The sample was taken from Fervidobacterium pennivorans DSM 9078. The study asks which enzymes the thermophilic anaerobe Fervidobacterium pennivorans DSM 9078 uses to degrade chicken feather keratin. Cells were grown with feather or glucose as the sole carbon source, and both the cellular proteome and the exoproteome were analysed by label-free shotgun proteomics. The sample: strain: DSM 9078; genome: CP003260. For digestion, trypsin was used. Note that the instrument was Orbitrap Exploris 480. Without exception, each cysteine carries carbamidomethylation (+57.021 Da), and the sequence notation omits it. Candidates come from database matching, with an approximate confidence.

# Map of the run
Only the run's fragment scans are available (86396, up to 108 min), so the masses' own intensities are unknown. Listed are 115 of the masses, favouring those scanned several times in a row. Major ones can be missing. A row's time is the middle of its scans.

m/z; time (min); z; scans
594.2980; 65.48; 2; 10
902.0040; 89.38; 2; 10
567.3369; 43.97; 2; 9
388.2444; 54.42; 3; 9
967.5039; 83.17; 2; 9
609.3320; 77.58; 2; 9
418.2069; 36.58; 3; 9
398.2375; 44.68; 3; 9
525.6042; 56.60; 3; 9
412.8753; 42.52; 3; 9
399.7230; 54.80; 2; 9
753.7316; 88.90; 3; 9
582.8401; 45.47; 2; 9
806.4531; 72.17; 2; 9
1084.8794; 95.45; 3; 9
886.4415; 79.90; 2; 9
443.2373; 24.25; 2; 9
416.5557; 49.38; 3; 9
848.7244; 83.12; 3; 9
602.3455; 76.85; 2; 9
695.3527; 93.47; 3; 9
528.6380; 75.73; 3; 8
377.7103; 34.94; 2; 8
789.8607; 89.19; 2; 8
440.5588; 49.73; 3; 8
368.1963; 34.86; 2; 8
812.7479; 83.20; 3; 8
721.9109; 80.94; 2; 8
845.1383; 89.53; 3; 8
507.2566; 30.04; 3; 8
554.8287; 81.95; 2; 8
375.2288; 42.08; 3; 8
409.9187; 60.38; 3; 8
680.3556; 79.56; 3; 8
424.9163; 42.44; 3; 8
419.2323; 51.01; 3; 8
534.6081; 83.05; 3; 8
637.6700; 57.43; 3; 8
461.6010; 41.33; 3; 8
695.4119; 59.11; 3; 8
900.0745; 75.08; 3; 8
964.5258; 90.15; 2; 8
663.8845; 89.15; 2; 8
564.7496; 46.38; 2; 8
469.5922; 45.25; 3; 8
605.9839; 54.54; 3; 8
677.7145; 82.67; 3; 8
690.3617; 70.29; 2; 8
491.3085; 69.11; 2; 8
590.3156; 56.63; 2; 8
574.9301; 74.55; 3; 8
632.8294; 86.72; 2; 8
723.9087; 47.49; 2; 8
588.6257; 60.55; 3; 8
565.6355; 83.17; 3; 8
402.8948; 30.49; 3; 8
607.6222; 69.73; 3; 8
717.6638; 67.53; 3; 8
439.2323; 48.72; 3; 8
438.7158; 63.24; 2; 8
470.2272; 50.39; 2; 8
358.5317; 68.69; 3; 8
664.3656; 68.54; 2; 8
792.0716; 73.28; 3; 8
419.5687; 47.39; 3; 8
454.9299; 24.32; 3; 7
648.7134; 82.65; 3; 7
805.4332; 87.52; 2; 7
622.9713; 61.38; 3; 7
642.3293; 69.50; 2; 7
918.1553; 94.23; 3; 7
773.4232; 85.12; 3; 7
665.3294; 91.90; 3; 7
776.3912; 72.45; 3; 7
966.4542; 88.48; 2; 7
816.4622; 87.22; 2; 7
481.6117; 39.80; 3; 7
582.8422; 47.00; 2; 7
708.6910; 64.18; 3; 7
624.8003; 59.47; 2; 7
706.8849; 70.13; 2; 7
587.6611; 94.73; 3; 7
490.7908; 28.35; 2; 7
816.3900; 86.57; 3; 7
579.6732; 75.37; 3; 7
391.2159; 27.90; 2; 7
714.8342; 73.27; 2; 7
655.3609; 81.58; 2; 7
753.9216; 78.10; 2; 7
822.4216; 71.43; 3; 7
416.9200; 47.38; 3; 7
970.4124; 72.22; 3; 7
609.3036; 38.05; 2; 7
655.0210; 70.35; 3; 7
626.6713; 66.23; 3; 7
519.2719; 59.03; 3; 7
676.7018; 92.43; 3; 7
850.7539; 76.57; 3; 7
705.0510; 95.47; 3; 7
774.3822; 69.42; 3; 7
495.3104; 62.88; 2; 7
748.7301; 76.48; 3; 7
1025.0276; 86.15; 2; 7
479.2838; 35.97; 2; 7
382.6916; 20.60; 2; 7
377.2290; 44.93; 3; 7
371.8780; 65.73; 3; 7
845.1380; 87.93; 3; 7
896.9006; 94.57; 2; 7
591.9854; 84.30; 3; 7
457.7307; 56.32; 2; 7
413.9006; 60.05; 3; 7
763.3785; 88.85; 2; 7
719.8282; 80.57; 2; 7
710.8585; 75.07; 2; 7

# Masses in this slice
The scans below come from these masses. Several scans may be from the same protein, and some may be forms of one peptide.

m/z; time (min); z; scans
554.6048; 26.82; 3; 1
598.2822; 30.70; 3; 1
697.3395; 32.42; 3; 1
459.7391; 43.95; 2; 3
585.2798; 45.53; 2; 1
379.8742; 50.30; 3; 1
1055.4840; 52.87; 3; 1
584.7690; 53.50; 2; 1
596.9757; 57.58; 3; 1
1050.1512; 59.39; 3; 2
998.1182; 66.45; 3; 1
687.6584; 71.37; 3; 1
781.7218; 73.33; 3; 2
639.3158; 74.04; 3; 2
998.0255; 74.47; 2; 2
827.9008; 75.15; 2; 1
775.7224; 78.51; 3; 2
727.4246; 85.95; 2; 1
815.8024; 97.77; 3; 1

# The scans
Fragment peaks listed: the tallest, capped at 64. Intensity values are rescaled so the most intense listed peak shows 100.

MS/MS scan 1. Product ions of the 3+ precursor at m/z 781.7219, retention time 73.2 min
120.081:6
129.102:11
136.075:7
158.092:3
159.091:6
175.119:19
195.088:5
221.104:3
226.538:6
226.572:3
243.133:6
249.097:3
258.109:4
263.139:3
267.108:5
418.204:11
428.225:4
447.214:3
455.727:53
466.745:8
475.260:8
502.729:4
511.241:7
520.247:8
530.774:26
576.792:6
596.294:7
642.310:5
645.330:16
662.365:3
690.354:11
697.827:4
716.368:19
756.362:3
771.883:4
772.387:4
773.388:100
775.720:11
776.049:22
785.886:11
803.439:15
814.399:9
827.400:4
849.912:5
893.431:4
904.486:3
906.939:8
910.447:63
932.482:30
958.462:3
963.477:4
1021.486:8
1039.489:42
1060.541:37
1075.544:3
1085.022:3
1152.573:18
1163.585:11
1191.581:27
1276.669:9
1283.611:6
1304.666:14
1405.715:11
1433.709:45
Explained peaks: 175.119 y1+ | 418.204 y4+ | 645.330 y6+ | 716.368 y7+ | 773.388 y8+ | 910.447 y9+ | 455.727 y9++ | 1039.489 y10+ | 520.247 y10++ | 1152.573 y11+ | 576.792 y11++ | 1283.611 y12+ | 642.310 y12++ | 827.400 y15++ | 958.462 y17++ | 428.225 b4+ | 690.354 b6+ | 803.439 b7+ | 932.482 b8+ | 466.745 b8++ | 1060.541 b9+ | 530.774 b9++ | 1191.581 b10+ | 596.294 b10++ | 1304.666 b11+ | 1433.709 b12+ | 785.886 b13++ | 814.399 b14++ | 849.912 b15++ | 906.939 b16++ | 963.477 b17++ | 1085.022 b20++ | 158.092 y1-NH3+ | 756.362 y8-NH3+ | 447.214 y9-NH3++ | 1021.486 y10-H2O+ | 511.241 y10-H2O++ | 697.827 y13-NH3++ | 129.102 a2+ | 662.365 a6+ | 904.486 a8+ | 1163.585 a10+ | 1276.669 a11+ | 1405.715 a12+ | 775.720 precursor-H2O+++ | 776.049 precursor-NH3+++ | 195.088 int HG | 243.133 int LE | 249.097 int EH-H2O | 258.109 int EQ | 263.139 int YV | 267.108 int EH | 136.075 Y immonium
Proposed peptide: VGDRYVLEQMLEHGANLGGER
Posterior probability: 0.99
Also possible: nothing close
Protein: Phosphoglucosamine mutase (glmM, H9UDB5)

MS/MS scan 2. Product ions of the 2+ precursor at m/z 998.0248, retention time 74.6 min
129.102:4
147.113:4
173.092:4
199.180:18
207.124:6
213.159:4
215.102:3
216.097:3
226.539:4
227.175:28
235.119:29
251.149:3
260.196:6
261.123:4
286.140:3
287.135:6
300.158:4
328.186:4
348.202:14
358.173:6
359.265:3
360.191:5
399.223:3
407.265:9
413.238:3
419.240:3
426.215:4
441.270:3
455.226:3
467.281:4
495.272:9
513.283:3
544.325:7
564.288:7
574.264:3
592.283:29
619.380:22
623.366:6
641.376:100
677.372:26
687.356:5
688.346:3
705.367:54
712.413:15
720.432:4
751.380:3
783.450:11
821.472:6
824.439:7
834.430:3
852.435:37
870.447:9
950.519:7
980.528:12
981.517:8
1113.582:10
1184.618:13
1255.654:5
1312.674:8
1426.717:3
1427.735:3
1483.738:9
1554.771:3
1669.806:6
Explained peaks: 147.113 y1+ | 260.196 y2+ | 359.265 y3+ | 619.380 y5+ | 720.432 y6+ | 821.472 y7+ | 950.519 y8+ | 1113.582 y9+ | 1184.618 y10+ | 1255.654 y11+ | 1312.674 y12+ | 1426.717 y13+ | 1483.738 y14+ | 1554.771 y15+ | 1669.806 y16+ | 227.175 b2+ | 441.270 b4+ | 129.102 y1-H2O+ | 199.180 a2+ | 286.140 int VDA | 300.158 int TTP | 328.186 int LVD | 360.191 int PYV | 399.223 int LVDA
Proposed peptide: ILVDAGNGAAYETTPYVLK
Posterior probability: 0.99
Also possible: nothing close
Protein: Phosphoglucosamine mutase (glmM, H9UDB5)

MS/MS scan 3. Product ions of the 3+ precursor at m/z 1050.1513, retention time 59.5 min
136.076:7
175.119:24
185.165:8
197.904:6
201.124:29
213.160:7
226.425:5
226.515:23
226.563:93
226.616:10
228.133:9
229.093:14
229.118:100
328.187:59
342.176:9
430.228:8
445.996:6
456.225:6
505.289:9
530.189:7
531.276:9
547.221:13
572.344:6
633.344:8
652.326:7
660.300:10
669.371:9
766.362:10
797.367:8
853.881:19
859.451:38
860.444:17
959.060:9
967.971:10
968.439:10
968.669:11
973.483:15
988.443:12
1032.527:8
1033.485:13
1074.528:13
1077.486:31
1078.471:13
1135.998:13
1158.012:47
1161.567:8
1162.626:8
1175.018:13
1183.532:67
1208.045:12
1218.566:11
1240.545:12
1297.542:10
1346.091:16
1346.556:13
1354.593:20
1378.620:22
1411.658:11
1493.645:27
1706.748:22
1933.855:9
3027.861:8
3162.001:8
Explained peaks: 175.119 y1+ | 505.289 y4+ | 633.344 y5+ | 859.451 y7+ | 430.228 y7++ | 973.483 y8+ | 1074.528 y9+ | 1161.567 y10+ | 1218.566 y11+ | 1378.620 y12+ | 1493.645 y13+ | 1706.748 y15+ | 853.881 y15++ | 1933.855 y17+ | 1077.486 y19++ | 1183.532 y21++ | 1240.545 y22++ | 1354.593 y24++ | 229.118 b2+ | 328.187 b3+ | 1175.018 y21-NH3++ | 1346.091 y24-NH3++ | 652.326 b6-NH3+ | 766.362 b7-NH3+ | 201.124 a2+ | 185.165 int VI-CO | 213.160 int VI | 228.133 int IN | 229.093 int NN | 342.176 int INN | 660.300 int PDGYNI | 136.076 Y immonium
Proposed peptide: VEVINNNPDGYNINVDCGSTNPEQAMKR
Posterior probability: 0.99
Also possible: nothing close
Protein: Phosphoglucosamine mutase (glmM, H9UDB5)

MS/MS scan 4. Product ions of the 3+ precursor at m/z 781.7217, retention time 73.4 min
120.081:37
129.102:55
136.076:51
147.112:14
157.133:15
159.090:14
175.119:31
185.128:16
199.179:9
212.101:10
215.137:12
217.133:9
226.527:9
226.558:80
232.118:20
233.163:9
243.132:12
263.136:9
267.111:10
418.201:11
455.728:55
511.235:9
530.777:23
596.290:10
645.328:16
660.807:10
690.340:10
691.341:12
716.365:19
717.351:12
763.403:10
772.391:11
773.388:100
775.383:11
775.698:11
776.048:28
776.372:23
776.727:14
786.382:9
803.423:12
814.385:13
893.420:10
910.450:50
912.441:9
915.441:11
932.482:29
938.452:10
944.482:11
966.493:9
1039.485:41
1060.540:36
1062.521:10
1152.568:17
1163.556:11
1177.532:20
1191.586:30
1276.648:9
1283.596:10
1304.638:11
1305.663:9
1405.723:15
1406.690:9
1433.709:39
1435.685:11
Same precursor as scan 1 and at about the same time. Shared peaks include that scan's y6+, y7+, y8+, y9+, y9++, y10+, y11+ and y12+.
Explained peaks: 175.119 y1+ | 418.201 y4+ | 645.328 y6+ | 716.365 y7+ | 773.388 y8+ | 910.450 y9+ | 455.728 y9++ | 1039.485 y10+ | 1152.568 y11+ | 1283.596 y12+ | 932.482 b8+ | 1060.540 b9+ | 530.777 b9++ | 1191.586 b10+ | 596.290 b10++ | 1433.709 b12+ | 717.351 b12++ | 814.385 b14++ | 893.420 y9-NH3+ | 511.235 y10-H2O++ | 915.441 b8-NH3+ | 129.102 a2+ | 776.048 precursor-NH3+++ | 215.137 int LE-CO | 243.132 int LE | 263.136 int YV | 136.076 Y immonium
Proposed peptide: VGDRYVLEQMLEHGANLGGER
Posterior probability: 0.99
Also possible: nothing close
Protein: Phosphoglucosamine mutase (glmM, H9UDB5)

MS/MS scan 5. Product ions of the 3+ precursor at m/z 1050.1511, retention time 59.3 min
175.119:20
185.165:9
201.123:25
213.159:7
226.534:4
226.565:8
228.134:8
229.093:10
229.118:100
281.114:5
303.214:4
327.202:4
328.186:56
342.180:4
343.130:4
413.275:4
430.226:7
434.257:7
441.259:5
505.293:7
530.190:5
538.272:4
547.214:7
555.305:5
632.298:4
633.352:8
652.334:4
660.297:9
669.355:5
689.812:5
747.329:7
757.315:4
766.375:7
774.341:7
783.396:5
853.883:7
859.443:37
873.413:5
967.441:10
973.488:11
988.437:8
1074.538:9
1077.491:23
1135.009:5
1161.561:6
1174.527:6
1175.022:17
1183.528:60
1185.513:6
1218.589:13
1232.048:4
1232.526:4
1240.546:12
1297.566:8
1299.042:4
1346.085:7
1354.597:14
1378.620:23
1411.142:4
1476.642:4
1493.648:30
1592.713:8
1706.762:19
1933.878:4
The same precursor as scan 3 and at about the same time. Recurring here: that scan's y13+, y15+, y15++, y17+, y19++, y21++, y22++ and y24++.
Explained peaks: 175.119 y1+ | 303.214 y2+ | 434.257 y3+ | 505.293 y4+ | 633.352 y5+ | 859.443 y7+ | 430.226 y7++ | 973.488 y8+ | 1074.538 y9+ | 1161.561 y10+ | 1218.589 y11+ | 1378.620 y12+ | 689.812 y12++ | 1493.648 y13+ | 747.329 y13++ | 1592.713 y14+ | 1706.762 y15+ | 853.883 y15++ | 1933.878 y17+ | 967.441 y17++ | 1077.491 y19++ | 1135.009 y20++ | 1183.528 y21++ | 1240.546 y22++ | 1297.566 y23++ | 1354.597 y24++ | 1411.142 y25++ | 229.118 b2+ | 328.186 b3+ | 555.305 b5+ | 669.355 b6+ | 783.396 b7+ | 1476.642 y13-NH3+ | 1174.527 y21-H2O++ | 1175.022 y21-NH3++ | 1232.048 y22-NH3++ | 1346.085 y24-NH3++ | 652.334 b6-NH3+ | 766.375 b7-NH3+ | 201.123 a2+ | 185.165 int VI-CO | 213.159 int VI | 228.134 int IN | 229.093 int NN | 327.202 int VIN | 547.214 int PDGYN | 660.297 int PDGYNI
Proposed peptide: VEVINNNPDGYNINVDCGSTNPEQAMKR
Posterior probability: 0.99
Also possible: nothing close
Protein: Phosphoglucosamine mutase (glmM, H9UDB5)

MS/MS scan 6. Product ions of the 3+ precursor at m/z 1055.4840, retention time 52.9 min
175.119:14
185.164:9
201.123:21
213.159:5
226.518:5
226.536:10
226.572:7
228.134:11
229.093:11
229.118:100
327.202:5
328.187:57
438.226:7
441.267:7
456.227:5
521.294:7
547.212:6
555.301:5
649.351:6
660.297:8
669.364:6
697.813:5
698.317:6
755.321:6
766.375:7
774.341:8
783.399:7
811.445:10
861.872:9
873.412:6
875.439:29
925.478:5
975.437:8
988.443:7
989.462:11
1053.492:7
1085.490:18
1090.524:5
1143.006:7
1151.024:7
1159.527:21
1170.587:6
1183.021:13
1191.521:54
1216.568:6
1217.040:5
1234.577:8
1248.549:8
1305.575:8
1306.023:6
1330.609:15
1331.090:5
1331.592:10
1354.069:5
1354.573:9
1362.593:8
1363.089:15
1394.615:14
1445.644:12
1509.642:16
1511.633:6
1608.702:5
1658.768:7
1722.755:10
Against scan 3, the neutral mass is about 16.00 Da heavier. Recurring here: that scan's b2+, b3+ and y1+. Shifted by that mass, divided by the ion's charge: scan 3's y4+ to 521.294, y5+ to 649.351, y7+ to 875.439, y7++ to 438.226, y9+ to 1090.524.
Explained peaks: 175.119 y1+ | 521.294 y4+ | 649.351 y5+ | 875.439 y7+ | 438.226 y7++ | 1090.524 y9+ | 1234.577 y11+ | 1394.615 y12+ | 697.813 y12++ | 1509.642 y13+ | 755.321 y13++ | 1608.702 y14+ | 1722.755 y15+ | 861.872 y15++ | 975.437 y17++ | 1085.490 y19++ | 1143.006 y20++ | 1191.521 y21++ | 1248.549 y22++ | 1305.575 y23++ | 1362.593 y24++ | 229.118 b2+ | 328.187 b3+ | 441.267 b4+ | 669.364 b6+ | 783.399 b7+ | 811.445 y7-CH4SO+ | 1170.587 y11-CH4SO+ | 1216.568 y11-H2O+ | 1330.609 y12-CH4SO+ | 1445.644 y13-CH4SO+ | 1053.492 y19-CH4SO++ | 1159.527 y21-CH4SO++ | 1183.021 y21-NH3++ | 1354.069 y24-NH3++ | 766.375 b7-NH3+ | 201.123 a2+ | 185.164 int VI-CO | 213.159 int VI | 228.134 int IN | 229.093 int NN | 327.202 int VIN | 547.212 int PDGYN | 660.297 int PDGYNI | 698.317 y12++ M+1 | 1354.573 y24-NH3++ M+1 | 1363.089 y24++ M+1
Proposed peptide: VEVINNNPDGYNINVDCGSTNPEQAM(+15.99)KR
Posterior probability: 0.99
Also possible: nothing close
Protein: Phosphoglucosamine mutase (glmM, H9UDB5)

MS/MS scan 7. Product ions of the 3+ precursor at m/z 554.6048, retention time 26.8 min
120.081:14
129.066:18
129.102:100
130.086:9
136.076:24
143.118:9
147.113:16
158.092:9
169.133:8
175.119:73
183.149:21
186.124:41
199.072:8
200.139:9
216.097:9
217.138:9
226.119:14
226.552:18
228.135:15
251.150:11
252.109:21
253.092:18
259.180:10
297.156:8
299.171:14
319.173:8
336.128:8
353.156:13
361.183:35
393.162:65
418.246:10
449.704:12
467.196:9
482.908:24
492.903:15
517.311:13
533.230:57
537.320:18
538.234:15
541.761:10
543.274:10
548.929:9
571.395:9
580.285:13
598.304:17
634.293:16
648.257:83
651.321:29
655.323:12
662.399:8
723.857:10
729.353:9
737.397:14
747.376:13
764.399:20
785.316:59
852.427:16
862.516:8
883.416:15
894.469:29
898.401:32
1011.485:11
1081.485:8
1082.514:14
Explained peaks: 175.119 y1+ | 361.183 y3+ | 533.230 y5+ | 648.257 y6+ | 785.316 y7+ | 393.162 y7++ | 898.401 y8+ | 449.704 y8++ | 1011.485 y9+ | 1082.514 y10+ | 541.761 y10++ | 598.304 y11++ | 655.323 y12++ | 723.857 y13++ | 482.908 y13+++ | 216.097 b2+ | 353.156 b3+ | 467.196 b4+ | 580.285 b5+ | 651.321 b6+ | 764.399 b7+ | 158.092 y1-NH3+ | 199.072 b2-NH3+ | 336.128 b3-NH3+ | 634.293 b6-NH3+ | 747.376 b7-NH3+ | 548.929 precursor-NH3+++ | 200.139 int NL-CO | 228.135 int NL | 251.150 int LH | 252.109 int NH | 253.092 int HD | 299.171 int NLA
Proposed peptide: TNHNLAILHDGDADR
Posterior probability: 0.99
Also possible: nothing close
Protein: Phosphoglucosamine mutase (glmM, H9UDB5)

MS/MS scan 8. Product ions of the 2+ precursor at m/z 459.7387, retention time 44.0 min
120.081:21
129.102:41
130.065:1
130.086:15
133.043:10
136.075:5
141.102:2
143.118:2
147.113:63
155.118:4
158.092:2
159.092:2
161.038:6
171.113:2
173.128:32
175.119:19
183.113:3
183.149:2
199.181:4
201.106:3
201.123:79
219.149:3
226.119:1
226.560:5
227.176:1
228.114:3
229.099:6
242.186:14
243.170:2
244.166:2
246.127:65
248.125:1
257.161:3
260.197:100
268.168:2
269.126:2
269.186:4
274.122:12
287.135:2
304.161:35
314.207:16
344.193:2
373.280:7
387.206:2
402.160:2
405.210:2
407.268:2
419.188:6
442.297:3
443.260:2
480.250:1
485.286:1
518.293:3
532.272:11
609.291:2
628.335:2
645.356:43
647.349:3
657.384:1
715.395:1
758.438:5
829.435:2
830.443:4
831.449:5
Explained peaks: 175.119 y1+ | 304.161 y2+ | 419.188 y3+ | 532.272 y4+ | 645.356 y5+ | 758.438 y6+ | 274.122 b2+ | 387.206 b3+ | 158.092 y1-NH3+ | 287.135 y2-NH3+ | 402.160 y3-NH3+ | 628.335 y5-NH3+ | 133.043 a1+ | 246.127 a2+
Proposed peptide: CILLDER
Posterior probability: 0.99
Also possible: nothing close
Protein: Phosphoglucosamine mutase (glmM, H9UDB5)

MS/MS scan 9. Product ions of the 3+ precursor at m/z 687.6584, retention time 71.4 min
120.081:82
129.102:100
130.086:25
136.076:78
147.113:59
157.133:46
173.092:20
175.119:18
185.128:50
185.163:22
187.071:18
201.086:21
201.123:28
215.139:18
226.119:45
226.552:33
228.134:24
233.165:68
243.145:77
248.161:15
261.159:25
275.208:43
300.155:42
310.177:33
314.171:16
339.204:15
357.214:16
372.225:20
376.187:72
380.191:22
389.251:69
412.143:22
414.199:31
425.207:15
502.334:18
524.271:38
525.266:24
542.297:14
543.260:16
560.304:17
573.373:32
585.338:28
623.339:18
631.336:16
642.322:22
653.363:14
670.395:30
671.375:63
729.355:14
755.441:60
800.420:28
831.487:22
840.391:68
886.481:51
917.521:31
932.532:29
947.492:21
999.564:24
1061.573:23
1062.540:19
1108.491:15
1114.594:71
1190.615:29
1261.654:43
Explained peaks: 147.113 y1+ | 310.177 y2+ | 425.207 y3+ | 524.271 y4+ | 623.339 y5+ | 840.391 y7+ | 380.191 b3+ | 543.260 b4+ | 642.322 b5+ | 729.355 b6+ | 1108.491 b9+ | 129.102 y1-H2O+ | 130.086 y1-NH3+ | 215.139 a2+ | 300.155 int EIG | 314.171 int VVD | 136.076 Y immonium
Proposed peptide: ELHYVSYSEIGCVVDYK
Posterior probability: 0.99
Also possible: nothing close
Protein: Phosphoglucosamine mutase (glmM, H9UDB5)

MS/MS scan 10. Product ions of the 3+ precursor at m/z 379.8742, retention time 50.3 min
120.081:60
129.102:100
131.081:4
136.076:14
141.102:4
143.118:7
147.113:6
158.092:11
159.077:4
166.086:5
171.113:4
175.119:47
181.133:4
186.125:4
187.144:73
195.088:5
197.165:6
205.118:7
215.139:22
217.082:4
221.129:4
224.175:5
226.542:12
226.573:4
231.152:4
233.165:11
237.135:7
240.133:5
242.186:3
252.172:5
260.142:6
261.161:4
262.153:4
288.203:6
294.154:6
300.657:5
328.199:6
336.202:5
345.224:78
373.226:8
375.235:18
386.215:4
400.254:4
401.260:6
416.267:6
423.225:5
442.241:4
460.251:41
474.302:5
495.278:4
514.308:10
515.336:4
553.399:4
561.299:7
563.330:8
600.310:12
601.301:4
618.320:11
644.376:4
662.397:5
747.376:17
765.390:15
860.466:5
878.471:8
Explained peaks: 175.119 y1+ | 288.203 y2+ | 345.224 y3+ | 460.251 y4+ | 561.299 y5+ | 618.320 y6+ | 765.390 y7+ | 878.471 y8+ | 260.142 b2+ | 373.226 b3+ | 158.092 y1-NH3+ | 328.199 y3-NH3+ | 442.241 y4-H2O+ | 600.310 y6-H2O+ | 300.657 y6-H2O++ | 747.376 y7-H2O+ | 860.466 y8-H2O+ | 495.278 y9-NH3++ | 131.081 int GT-CO | 143.118 int GI-CO | 159.077 int GT | 171.113 int GI | 217.082 int TD | 233.165 int LF-CO | 242.186 int KL | 261.161 int LF | 120.081 F immonium
Proposed peptide: MKLFGTDGIR
Posterior probability: 0.99
Also possible: nothing close
Protein: Phosphoglucosamine mutase (glmM, H9UDB5)
Probable co-eluting peptide: VHVLNVVLSR (3+, m/z 379.24): 237.135 b2+ | 262.153 y2+ | 336.202 b3+ | 375.235 y3+ | 474.302 y4+ | 563.330 b5+ | 662.397 b6+

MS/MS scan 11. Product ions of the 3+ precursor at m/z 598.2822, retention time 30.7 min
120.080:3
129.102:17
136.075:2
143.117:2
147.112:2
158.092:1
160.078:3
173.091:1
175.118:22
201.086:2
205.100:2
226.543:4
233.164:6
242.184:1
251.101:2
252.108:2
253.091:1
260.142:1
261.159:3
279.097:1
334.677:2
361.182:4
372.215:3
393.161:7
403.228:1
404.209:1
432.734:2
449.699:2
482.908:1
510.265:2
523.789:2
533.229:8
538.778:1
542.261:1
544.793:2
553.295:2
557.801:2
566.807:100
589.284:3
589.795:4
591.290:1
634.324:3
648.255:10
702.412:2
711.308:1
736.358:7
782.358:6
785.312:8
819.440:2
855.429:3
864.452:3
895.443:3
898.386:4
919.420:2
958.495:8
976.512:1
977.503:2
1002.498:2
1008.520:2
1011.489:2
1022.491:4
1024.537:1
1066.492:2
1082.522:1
Compared with scan 7, the neutral mass is about 131.03 Da heavier. The peaks in common include that scan's y5+, y6+, y7+, y7++, y8++, y9+, y10+ and y13+++. Moved by the same mass: that scan's b6+ to 782.358 (b7+ here), b7+ to 895.443 (b8+ here).
Explained peaks: 175.118 y1+ | 361.182 y3+ | 533.229 y5+ | 648.255 y6+ | 785.312 y7+ | 393.161 y7++ | 449.699 y8++ | 1011.489 y9+ | 1082.522 y10+ | 482.908 y13+++ | 782.358 b7+ | 895.443 b8+ | 1008.520 b9+ | 158.092 y1-NH3+ | 589.795 y11-NH3++ | 205.100 a2+
Proposed peptide: MTNHNLAILHDGDADR
Posterior probability: 0.99
Also possible: nothing close
Protein: Phosphoglucosamine mutase (glmM, H9UDB5)

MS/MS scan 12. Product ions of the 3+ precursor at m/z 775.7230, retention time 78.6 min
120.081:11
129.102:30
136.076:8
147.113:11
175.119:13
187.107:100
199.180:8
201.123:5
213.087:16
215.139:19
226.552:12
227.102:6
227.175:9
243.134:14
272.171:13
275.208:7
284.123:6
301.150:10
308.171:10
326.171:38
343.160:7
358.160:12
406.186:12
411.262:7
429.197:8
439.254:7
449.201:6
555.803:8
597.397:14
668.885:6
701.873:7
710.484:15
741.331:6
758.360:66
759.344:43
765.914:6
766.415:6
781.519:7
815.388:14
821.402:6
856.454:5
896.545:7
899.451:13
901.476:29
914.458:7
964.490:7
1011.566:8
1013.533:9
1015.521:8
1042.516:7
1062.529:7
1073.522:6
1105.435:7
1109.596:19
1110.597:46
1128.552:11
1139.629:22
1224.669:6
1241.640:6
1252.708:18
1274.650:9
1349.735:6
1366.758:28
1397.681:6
Explained peaks: 147.113 y1+ | 901.476 y8+ | 1397.681 y13+ | 821.402 y15++ | 899.451 y17++ | 243.134 b2+ | 358.160 b3+ | 429.197 b4+ | 815.388 b8+ | 1015.521 b10+ | 129.102 y1-H2O+ | 215.139 a2+ | 120.081 F immonium
Proposed peptide: LEDAVGVMISASHNPPEFNGLK
Posterior probability: 0.90
Also possible: nothing close
Protein: Phosphoglucosamine mutase (glmM, H9UDB5)

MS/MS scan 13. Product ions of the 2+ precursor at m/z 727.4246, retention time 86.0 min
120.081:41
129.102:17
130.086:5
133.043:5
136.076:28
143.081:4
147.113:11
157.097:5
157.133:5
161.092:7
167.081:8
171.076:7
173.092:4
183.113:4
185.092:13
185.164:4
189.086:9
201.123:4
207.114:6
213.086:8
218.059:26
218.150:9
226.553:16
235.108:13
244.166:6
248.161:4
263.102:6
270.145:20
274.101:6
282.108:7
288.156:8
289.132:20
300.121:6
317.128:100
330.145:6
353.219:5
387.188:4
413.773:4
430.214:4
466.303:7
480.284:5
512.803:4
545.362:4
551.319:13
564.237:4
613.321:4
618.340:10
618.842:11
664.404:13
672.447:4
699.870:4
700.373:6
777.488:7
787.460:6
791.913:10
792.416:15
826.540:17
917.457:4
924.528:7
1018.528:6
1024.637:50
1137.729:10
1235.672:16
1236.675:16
Explained peaks: 147.113 y1+ | 248.161 y2+ | 545.362 y5+ | 826.540 y8+ | 413.773 y8++ | 1024.637 y10+ | 1137.729 y11+ | 218.059 b2+ | 317.128 b3+ | 430.214 b4+ | 129.102 y1-H2O+ | 130.086 y1-NH3+ | 133.043 a1+ | 289.132 a3+ | 270.145 int TPA | 353.219 int PALA | 466.303 int PALAI | 480.284 int PTPAL | 551.319 int PTPALA
Proposed peptide: CGVLPTPALAIITK
Posterior probability: 0.99
Also possible: nothing close
Protein: Phosphoglucosamine mutase (glmM, H9UDB5)

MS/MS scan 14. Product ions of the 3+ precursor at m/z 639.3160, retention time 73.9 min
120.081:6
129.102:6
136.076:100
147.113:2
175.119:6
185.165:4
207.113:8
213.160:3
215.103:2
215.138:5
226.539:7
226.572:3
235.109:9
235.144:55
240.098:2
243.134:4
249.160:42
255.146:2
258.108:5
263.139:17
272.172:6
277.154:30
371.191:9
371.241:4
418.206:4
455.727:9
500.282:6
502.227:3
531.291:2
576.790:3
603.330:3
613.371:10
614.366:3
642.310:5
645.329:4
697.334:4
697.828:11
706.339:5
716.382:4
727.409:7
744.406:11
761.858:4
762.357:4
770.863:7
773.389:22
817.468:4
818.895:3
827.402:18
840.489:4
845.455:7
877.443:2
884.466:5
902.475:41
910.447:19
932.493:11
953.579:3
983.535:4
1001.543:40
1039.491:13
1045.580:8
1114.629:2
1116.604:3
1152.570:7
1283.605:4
Compared with scan 4, this peptide measures about 427.22 Da lighter. Shared peaks include that scan's y4+, y6+, y8+, y9+, y9++, y10+, y11+ and y12+.
Explained peaks: 175.119 y1+ | 418.206 y4+ | 531.291 y5+ | 645.329 y6+ | 773.389 y8+ | 910.447 y9+ | 455.727 y9++ | 1039.491 y10+ | 1152.570 y11+ | 576.790 y11++ | 1283.605 y12+ | 642.310 y12++ | 706.339 y13++ | 770.863 y14++ | 827.402 y15++ | 263.139 b2+ | 877.443 b7+ | 697.334 y13-H2O++ | 697.828 y13-NH3++ | 761.858 y14-H2O++ | 762.357 y14-NH3++ | 818.895 y15-NH3++ | 235.144 a2+ | 185.165 int VL-CO | 213.160 int VL | 215.138 int LE-CO | 240.098 int EQ-H2O | 243.134 int LE | 258.108 int EQ | 371.191 int LEQ | 136.076 Y immonium
Proposed peptide: YVLEQMLEHGANLGGER
Posterior probability: 0.99
Also possible: nothing close
Protein: Phosphoglucosamine mutase (glmM, H9UDB5)
Probable co-eluting peptide: YLVGTMIEVPR (2+, m/z 639.35): 272.172 y2+ | 277.154 b2+ | 371.241 y3+ | 500.282 y4+ | 744.406 y6+ | 845.455 y7+ | 902.475 y8+ | 1001.543 y9+ | 1114.629 y10+

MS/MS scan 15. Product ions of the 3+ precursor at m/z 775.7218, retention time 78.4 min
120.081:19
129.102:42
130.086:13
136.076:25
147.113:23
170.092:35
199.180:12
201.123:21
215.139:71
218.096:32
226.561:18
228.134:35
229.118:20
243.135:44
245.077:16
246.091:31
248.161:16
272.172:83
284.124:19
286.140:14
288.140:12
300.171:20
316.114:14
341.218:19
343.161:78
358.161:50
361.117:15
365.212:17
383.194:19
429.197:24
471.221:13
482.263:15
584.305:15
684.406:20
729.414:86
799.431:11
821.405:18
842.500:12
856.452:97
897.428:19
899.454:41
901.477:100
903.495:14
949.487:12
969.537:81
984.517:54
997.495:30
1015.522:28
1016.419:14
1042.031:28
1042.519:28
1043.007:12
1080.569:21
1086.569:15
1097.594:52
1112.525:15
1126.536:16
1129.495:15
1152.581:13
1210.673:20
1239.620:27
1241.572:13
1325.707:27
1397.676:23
Same precursor as scan 12 and at about the same time. The peaks in common include that scan's b3+, b4+, b10+, y1+, y8+, y13+, y15++ and y17++.
Explained peaks: 147.113 y1+ | 901.477 y8+ | 1152.581 y10+ | 1239.620 y11+ | 1397.676 y13+ | 821.405 y15++ | 899.454 y17++ | 984.517 y19++ | 1042.031 y20++ | 243.135 b2+ | 358.161 b3+ | 429.197 b4+ | 1015.522 b10+ | 1086.569 b11+ | 129.102 y1-H2O+ | 130.086 y1-NH3+ | 997.495 b10-H2O+ | 215.139 a2+ | 228.134 int AVG | 286.140 int DAV | 288.140 int GVM | 316.114 int EDA | 343.161 int DAVG | 120.081 F immonium
Proposed peptide: LEDAVGVMISASHNPPEFNGLK
Posterior probability: 0.99
Also possible: nothing close
Protein: Phosphoglucosamine mutase (glmM, H9UDB5)
Probable co-eluting peptide: NMDPSDRAELLDELPADVVTK (3+, m/z 776.72): 246.091 b2+ | 248.161 y2+ | 361.117 b3+ | 729.414 y7+ | 842.500 y8+ | 1016.419 b9+ | 1129.495 b10+

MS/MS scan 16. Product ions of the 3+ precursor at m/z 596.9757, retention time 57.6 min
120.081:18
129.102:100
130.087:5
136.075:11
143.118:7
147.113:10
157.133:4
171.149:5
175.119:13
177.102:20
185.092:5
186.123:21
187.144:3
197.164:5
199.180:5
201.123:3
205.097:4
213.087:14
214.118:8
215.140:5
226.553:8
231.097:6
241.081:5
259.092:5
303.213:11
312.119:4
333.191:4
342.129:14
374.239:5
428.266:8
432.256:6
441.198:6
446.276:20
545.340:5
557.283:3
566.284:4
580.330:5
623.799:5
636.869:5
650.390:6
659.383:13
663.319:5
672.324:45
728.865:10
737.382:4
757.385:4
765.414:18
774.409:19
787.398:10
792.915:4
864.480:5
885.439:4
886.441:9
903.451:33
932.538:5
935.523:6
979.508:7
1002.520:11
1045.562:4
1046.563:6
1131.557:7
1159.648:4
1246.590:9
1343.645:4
Explained peaks: 175.119 y1+ | 303.213 y2+ | 432.256 y3+ | 545.340 y4+ | 659.383 y5+ | 774.409 y6+ | 903.451 y7+ | 1002.520 y8+ | 1131.557 y9+ | 566.284 y9++ | 1246.590 y10+ | 623.799 y10++ | 1343.645 y11+ | 672.324 y11++ | 728.865 y12++ | 792.915 y13++ | 205.097 b2+ | 333.191 b3+ | 446.276 b4+ | 787.398 b7+ | 757.385 y6-NH3+ | 885.439 y7-H2O+ | 557.283 y9-H2O++ | 663.319 y11-H2O++ | 428.266 b4-H2O+ | 177.102 a2+ | 185.092 int PD-CO | 213.087 int PD | 342.129 int PDE | 441.198 int PDEV | 120.081 F immonium
Proposed peptide: GFKLPDEVEDNLEKR
Posterior probability: 0.99
Also possible: nothing close
Protein: Phosphoglucosamine mutase (glmM, H9UDB5)

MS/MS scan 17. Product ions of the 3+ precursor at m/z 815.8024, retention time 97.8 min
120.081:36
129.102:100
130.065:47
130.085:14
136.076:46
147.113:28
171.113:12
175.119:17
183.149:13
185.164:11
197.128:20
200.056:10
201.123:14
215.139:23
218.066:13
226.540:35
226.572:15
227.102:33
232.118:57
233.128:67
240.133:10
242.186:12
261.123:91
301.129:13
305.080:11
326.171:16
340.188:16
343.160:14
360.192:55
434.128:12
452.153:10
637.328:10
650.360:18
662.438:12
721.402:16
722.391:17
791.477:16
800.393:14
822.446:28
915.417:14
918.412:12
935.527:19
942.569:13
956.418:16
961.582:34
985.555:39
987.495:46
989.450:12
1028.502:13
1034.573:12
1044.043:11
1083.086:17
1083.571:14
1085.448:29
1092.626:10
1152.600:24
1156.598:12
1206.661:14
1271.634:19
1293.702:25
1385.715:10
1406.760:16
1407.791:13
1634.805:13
Explained peaks: 147.113 y1+ | 662.438 y5+ | 791.477 y6+ | 961.582 y8+ | 1092.626 y9+ | 1206.661 y10+ | 1293.702 y11+ | 1406.760 y12+ | 242.186 b2+ | 129.102 y1-H2O+ | 130.085 y1-NH3+ | 120.081 F immonium
Proposed peptide: LKNDIVVGTVLSNMGLEVFLRK
Posterior probability: 0.90
Also possible: nothing close
Protein: Phosphoglucosamine mutase (glmM, H9UDB5)

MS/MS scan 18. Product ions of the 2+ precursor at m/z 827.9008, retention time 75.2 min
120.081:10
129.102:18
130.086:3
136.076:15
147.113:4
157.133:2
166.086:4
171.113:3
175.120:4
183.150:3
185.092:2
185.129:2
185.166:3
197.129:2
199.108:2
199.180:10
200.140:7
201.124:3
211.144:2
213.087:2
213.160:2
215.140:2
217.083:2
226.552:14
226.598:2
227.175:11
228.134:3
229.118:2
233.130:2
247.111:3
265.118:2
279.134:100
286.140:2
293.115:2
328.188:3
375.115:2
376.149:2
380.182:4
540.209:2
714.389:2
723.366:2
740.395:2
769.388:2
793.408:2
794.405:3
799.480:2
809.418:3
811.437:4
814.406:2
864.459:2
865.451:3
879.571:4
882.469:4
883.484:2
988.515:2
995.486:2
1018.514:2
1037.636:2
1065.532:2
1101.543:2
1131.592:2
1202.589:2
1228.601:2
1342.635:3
Compared with scan 2, the neutral mass is about 340.25 Da lighter. Shared peaks include that scan's b2+. Moved by the same mass: that scan's y5+ to 279.134 (y2+ here), y6+ to 380.182 (y3+ here).
Explained peaks: 279.134 y2+ | 380.182 y3+ | 227.175 b2+ | 740.395 b8+ | 811.437 b9+ | 882.469 b10+ | 723.366 b8-NH3+ | 794.405 b9-NH3+ | 864.459 b10-H2O+ | 199.180 a2+ | 171.113 int TP-CO | 185.166 int LV-CO | 199.108 int TP | 213.160 int LV | 265.118 int YE-CO | 286.140 int VDA | 293.115 int YE | 328.188 int LVD | 136.076 Y immonium
Proposed peptide: ILVDAGNGAAYETTPY
Posterior probability: 0.90
Also possible: nothing close
Protein: Phosphoglucosamine mutase (glmM, H9UDB5)

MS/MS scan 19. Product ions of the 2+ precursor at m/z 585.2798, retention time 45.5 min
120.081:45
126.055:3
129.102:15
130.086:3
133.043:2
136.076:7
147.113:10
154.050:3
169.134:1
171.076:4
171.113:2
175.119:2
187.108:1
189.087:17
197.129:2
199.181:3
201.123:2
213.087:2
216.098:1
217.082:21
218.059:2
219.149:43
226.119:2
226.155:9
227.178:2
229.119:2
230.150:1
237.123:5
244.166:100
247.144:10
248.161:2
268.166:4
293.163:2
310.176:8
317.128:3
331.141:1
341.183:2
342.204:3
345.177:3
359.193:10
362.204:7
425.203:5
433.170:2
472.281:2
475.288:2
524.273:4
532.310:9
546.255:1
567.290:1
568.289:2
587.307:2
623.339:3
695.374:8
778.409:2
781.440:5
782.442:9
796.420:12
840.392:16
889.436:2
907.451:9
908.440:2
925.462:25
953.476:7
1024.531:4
Compared with scan 9, this peptide measures about 891.41 Da lighter. Shared peaks include that scan's y1+, y2+, y3+, y4+, y5+ and y7+. Moved by the same mass: that scan's b9+ to 217.082 (b2+ here).
Explained peaks: 147.113 y1+ | 310.176 y2+ | 425.203 y3+ | 524.273 y4+ | 623.339 y5+ | 840.392 y7+ | 953.476 y8+ | 217.082 b2+ | 129.102 y1-H2O+ | 130.086 y1-NH3+ | 189.087 a2+ | 317.128 int GCV | 331.141 int IGC | 133.043 C(cam) immonium | 136.076 Y immonium
Proposed peptide: SEIGCVVDYK
Posterior probability: 0.99
Also possible: nothing close
Protein: Phosphoglucosamine mutase (glmM, H9UDB5)

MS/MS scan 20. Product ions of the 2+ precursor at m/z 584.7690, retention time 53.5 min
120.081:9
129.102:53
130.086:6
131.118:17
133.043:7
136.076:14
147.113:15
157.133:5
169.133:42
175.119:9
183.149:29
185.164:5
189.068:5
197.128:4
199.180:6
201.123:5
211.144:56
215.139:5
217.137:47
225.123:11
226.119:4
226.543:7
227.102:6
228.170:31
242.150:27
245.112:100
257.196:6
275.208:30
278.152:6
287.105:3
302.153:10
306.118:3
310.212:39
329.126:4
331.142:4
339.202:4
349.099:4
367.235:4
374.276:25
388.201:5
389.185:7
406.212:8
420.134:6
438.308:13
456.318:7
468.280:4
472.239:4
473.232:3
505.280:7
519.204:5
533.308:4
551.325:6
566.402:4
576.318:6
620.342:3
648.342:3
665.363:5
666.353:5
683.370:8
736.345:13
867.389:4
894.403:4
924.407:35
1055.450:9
Explained peaks: 147.113 y1+ | 278.152 y2+ | 406.212 y3+ | 505.280 y4+ | 576.318 y5+ | 736.345 y6+ | 867.389 y7+ | 924.407 y8+ | 1055.450 y9+ | 302.153 b3+ | 129.102 y1-H2O+ | 130.086 y1-NH3+ | 388.201 y3-H2O+ | 389.185 y3-NH3+ | 217.137 a2+ | 331.142 int CAV | 349.099 int GMC | 420.134 int GMCA | 133.043 C(cam) immonium
Proposed peptide: IMGMCAVQMK
Posterior probability: 0.99
Also possible: nothing close
Protein: Phosphoglucosamine mutase (glmM, H9UDB5)

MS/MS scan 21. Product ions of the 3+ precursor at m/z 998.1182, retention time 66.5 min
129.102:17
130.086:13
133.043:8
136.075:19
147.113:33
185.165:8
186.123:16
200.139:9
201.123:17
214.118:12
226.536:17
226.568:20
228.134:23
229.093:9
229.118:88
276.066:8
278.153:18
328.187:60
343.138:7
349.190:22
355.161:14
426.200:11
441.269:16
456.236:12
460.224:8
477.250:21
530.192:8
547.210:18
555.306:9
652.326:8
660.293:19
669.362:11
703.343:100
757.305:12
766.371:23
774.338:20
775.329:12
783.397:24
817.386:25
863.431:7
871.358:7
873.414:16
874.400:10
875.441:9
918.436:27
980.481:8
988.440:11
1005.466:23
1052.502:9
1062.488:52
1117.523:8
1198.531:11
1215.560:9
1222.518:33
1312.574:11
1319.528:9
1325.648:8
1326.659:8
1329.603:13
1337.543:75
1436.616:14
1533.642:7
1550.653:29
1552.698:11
Relative to scan 5, this peptide measures about 156.10 Da lighter. Recurring here: that scan's b2+, b3+, b6+ and b7+. Shifted by that mass: that scan's y2+ to 147.113 (y1+ here), y3+ to 278.153 (y2+ here), y4+ to 349.190 (y3+ here), y5+ to 477.250 (y4+ here), y7+ to 703.343 (y6+ here).
Explained peaks: 147.113 y1+ | 278.153 y2+ | 349.190 y3+ | 477.250 y4+ | 703.343 y6+ | 817.386 y7+ | 918.436 y8+ | 1005.466 y9+ | 1062.488 y10+ | 1222.518 y11+ | 1337.543 y12+ | 1436.616 y13+ | 1550.653 y14+ | 229.118 b2+ | 328.187 b3+ | 441.269 b4+ | 669.362 b6+ | 783.397 b7+ | 1052.502 b10+ | 1215.560 b11+ | 1329.603 b12+ | 129.102 y1-H2O+ | 130.086 y1-NH3+ | 460.224 y4-NH3+ | 988.440 y9-NH3+ | 1319.528 y12-H2O+ | 1533.642 y14-NH3+ | 652.326 b6-NH3+ | 766.371 b7-NH3+ | 863.431 b8-NH3+ | 1198.531 b11-NH3+ | 1312.574 b12-NH3+ | 201.123 a2+ | 186.123 int NV-CO | 200.139 int IN-CO | 214.118 int NV | 228.134 int IN | 229.093 int NN | 276.066 int DC | 343.138 int NNN | 355.161 int PEQ | 426.200 int PEQA | 133.043 C(cam) immonium | 136.075 Y immonium
Proposed peptide: VEVINNNPDGYNINVDCGSTNPEQAMK
Posterior probability: 0.99
Also possible: nothing close
Protein: Phosphoglucosamine mutase (glmM, H9UDB5)

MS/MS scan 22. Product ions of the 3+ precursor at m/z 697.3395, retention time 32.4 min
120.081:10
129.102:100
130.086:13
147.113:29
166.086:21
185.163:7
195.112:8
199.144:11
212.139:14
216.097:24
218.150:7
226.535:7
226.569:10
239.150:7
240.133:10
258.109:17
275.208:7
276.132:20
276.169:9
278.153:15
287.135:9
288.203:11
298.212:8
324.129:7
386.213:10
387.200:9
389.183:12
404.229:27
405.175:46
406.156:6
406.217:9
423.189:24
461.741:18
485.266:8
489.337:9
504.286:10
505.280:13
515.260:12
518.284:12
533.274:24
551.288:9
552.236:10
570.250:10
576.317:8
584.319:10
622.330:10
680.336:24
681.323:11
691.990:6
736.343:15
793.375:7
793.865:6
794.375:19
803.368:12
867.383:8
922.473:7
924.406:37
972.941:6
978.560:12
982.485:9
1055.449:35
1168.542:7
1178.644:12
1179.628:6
Relative to scan 20, the neutral mass is about 921.47 Da heavier. The peaks in common include scan 20's y2+, y3+, y4+, y5+, y6+, y7+, y8+ and y9+.
Explained peaks: 147.113 y1+ | 278.153 y2+ | 406.217 y3+ | 505.280 y4+ | 576.317 y5+ | 736.343 y6+ | 867.383 y7+ | 924.406 y8+ | 1055.449 y9+ | 1168.542 y10+ | 803.368 y14++ | 485.266 b4+ | 622.330 b5+ | 794.375 b7+ | 922.473 b8+ | 461.741 b8++ | 518.284 b9++ | 793.375 b14++ | 129.102 y1-H2O+ | 130.086 y1-NH3+ | 389.183 y3-NH3+ | 972.941 y17-NH3++ | 239.150 b2-H2O+ | 240.133 b2-NH3+ | 120.081 b2-H2O++
Proposed peptide: KQEVHGDKIMGMCAVQMK
Posterior probability: 0.99
Also possible: nothing close
Protein: Phosphoglucosamine mutase (glmM, H9UDB5)

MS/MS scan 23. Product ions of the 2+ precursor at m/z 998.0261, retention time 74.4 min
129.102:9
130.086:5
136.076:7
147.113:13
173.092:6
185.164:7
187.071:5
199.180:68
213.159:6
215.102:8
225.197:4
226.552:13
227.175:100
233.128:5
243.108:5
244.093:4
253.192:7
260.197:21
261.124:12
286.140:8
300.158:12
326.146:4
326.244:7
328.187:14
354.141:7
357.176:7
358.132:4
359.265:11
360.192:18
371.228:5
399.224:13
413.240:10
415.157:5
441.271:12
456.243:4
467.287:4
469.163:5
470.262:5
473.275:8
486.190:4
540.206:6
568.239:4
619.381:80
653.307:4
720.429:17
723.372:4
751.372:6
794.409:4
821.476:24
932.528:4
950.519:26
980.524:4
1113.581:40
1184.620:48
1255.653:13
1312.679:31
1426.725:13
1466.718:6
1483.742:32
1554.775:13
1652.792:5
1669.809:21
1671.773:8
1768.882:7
Same precursor as scan 2 and at about the same time. Recurring here: scan 2's y9+, y10+, y11+, y12+, y13+, y14+, y15+ and y16+.
Explained peaks: 147.113 y1+ | 260.197 y2+ | 359.265 y3+ | 619.381 y5+ | 720.429 y6+ | 821.476 y7+ | 950.519 y8+ | 1113.581 y9+ | 1184.620 y10+ | 1255.653 y11+ | 1312.679 y12+ | 1426.725 y13+ | 1483.742 y14+ | 1554.775 y15+ | 1669.809 y16+ | 1768.882 y17+ | 227.175 b2+ | 326.244 b3+ | 441.271 b4+ | 129.102 y1-H2O+ | 130.086 y1-NH3+ | 1466.718 y14-NH3+ | 1652.792 y16-NH3+ | 723.372 b8-NH3+ | 794.409 b9-NH3+ | 199.180 a2+ | 185.164 int LV-CO | 187.071 int DA | 213.159 int LV | 215.102 int VD | 233.128 int PY-CO | 243.108 int AGN | 244.093 int DAG | 261.124 int PY | 286.140 int VDA | 328.187 int LVD | 360.192 int PYV | 399.224 int LVDA | 473.275 int PYVL | 136.076 Y immonium
Proposed peptide: ILVDAGNGAAYETTPYVLK
Posterior probability: 0.99
Also possible: nothing close
Protein: Phosphoglucosamine mutase (glmM, H9UDB5)

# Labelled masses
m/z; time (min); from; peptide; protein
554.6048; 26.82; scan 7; TNHNLAILHDGDADR; glmM
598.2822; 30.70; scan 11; MTNHNLAILHDGDADR; glmM
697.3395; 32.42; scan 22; KQEVHGDKIMGMCAVQMK; glmM
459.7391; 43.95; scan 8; CILLDER; glmM
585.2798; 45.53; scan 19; SEIGCVVDYK; glmM
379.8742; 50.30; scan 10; MKLFGTDGIR; glmM
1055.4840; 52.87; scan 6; VEVINNNPDGYNINVDCGSTNPEQAM(+15.99)KR; glmM
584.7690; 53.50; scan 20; IMGMCAVQMK; glmM
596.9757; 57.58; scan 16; GFKLPDEVEDNLEKR; glmM
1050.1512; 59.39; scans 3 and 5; VEVINNNPDGYNINVDCGSTNPEQAMKR; glmM
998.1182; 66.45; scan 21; VEVINNNPDGYNINVDCGSTNPEQAMK; glmM
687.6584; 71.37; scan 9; ELHYVSYSEIGCVVDYK; glmM
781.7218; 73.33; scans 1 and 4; VGDRYVLEQMLEHGANLGGER; glmM
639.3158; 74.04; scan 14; YVLEQMLEHGANLGGER; glmM
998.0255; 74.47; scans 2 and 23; ILVDAGNGAAYETTPYVLK; glmM
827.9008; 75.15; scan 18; ILVDAGNGAAYETTPY; glmM
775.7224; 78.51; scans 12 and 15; LEDAVGVMISASHNPPEFNGLK; glmM
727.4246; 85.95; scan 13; CGVLPTPALAIITK; glmM
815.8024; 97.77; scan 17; LKNDIVVGTVLSNMGLEVFLRK; glmM

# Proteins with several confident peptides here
- Scans 1, 2, 3, 4, 5, 6, 7, 8, 9, 10, 11, 12, 13, 14, 15, 16, 17, 18, 19, 20, 21, 22 and 23: 18 peptides of Phosphoglucosamine mutase (glmM, H9UDB5). These scans cover residues 1-10, 68-103, 108-122, 125-141, 165-183, 189-257, 262-283 and 293-313 of its 434 residues.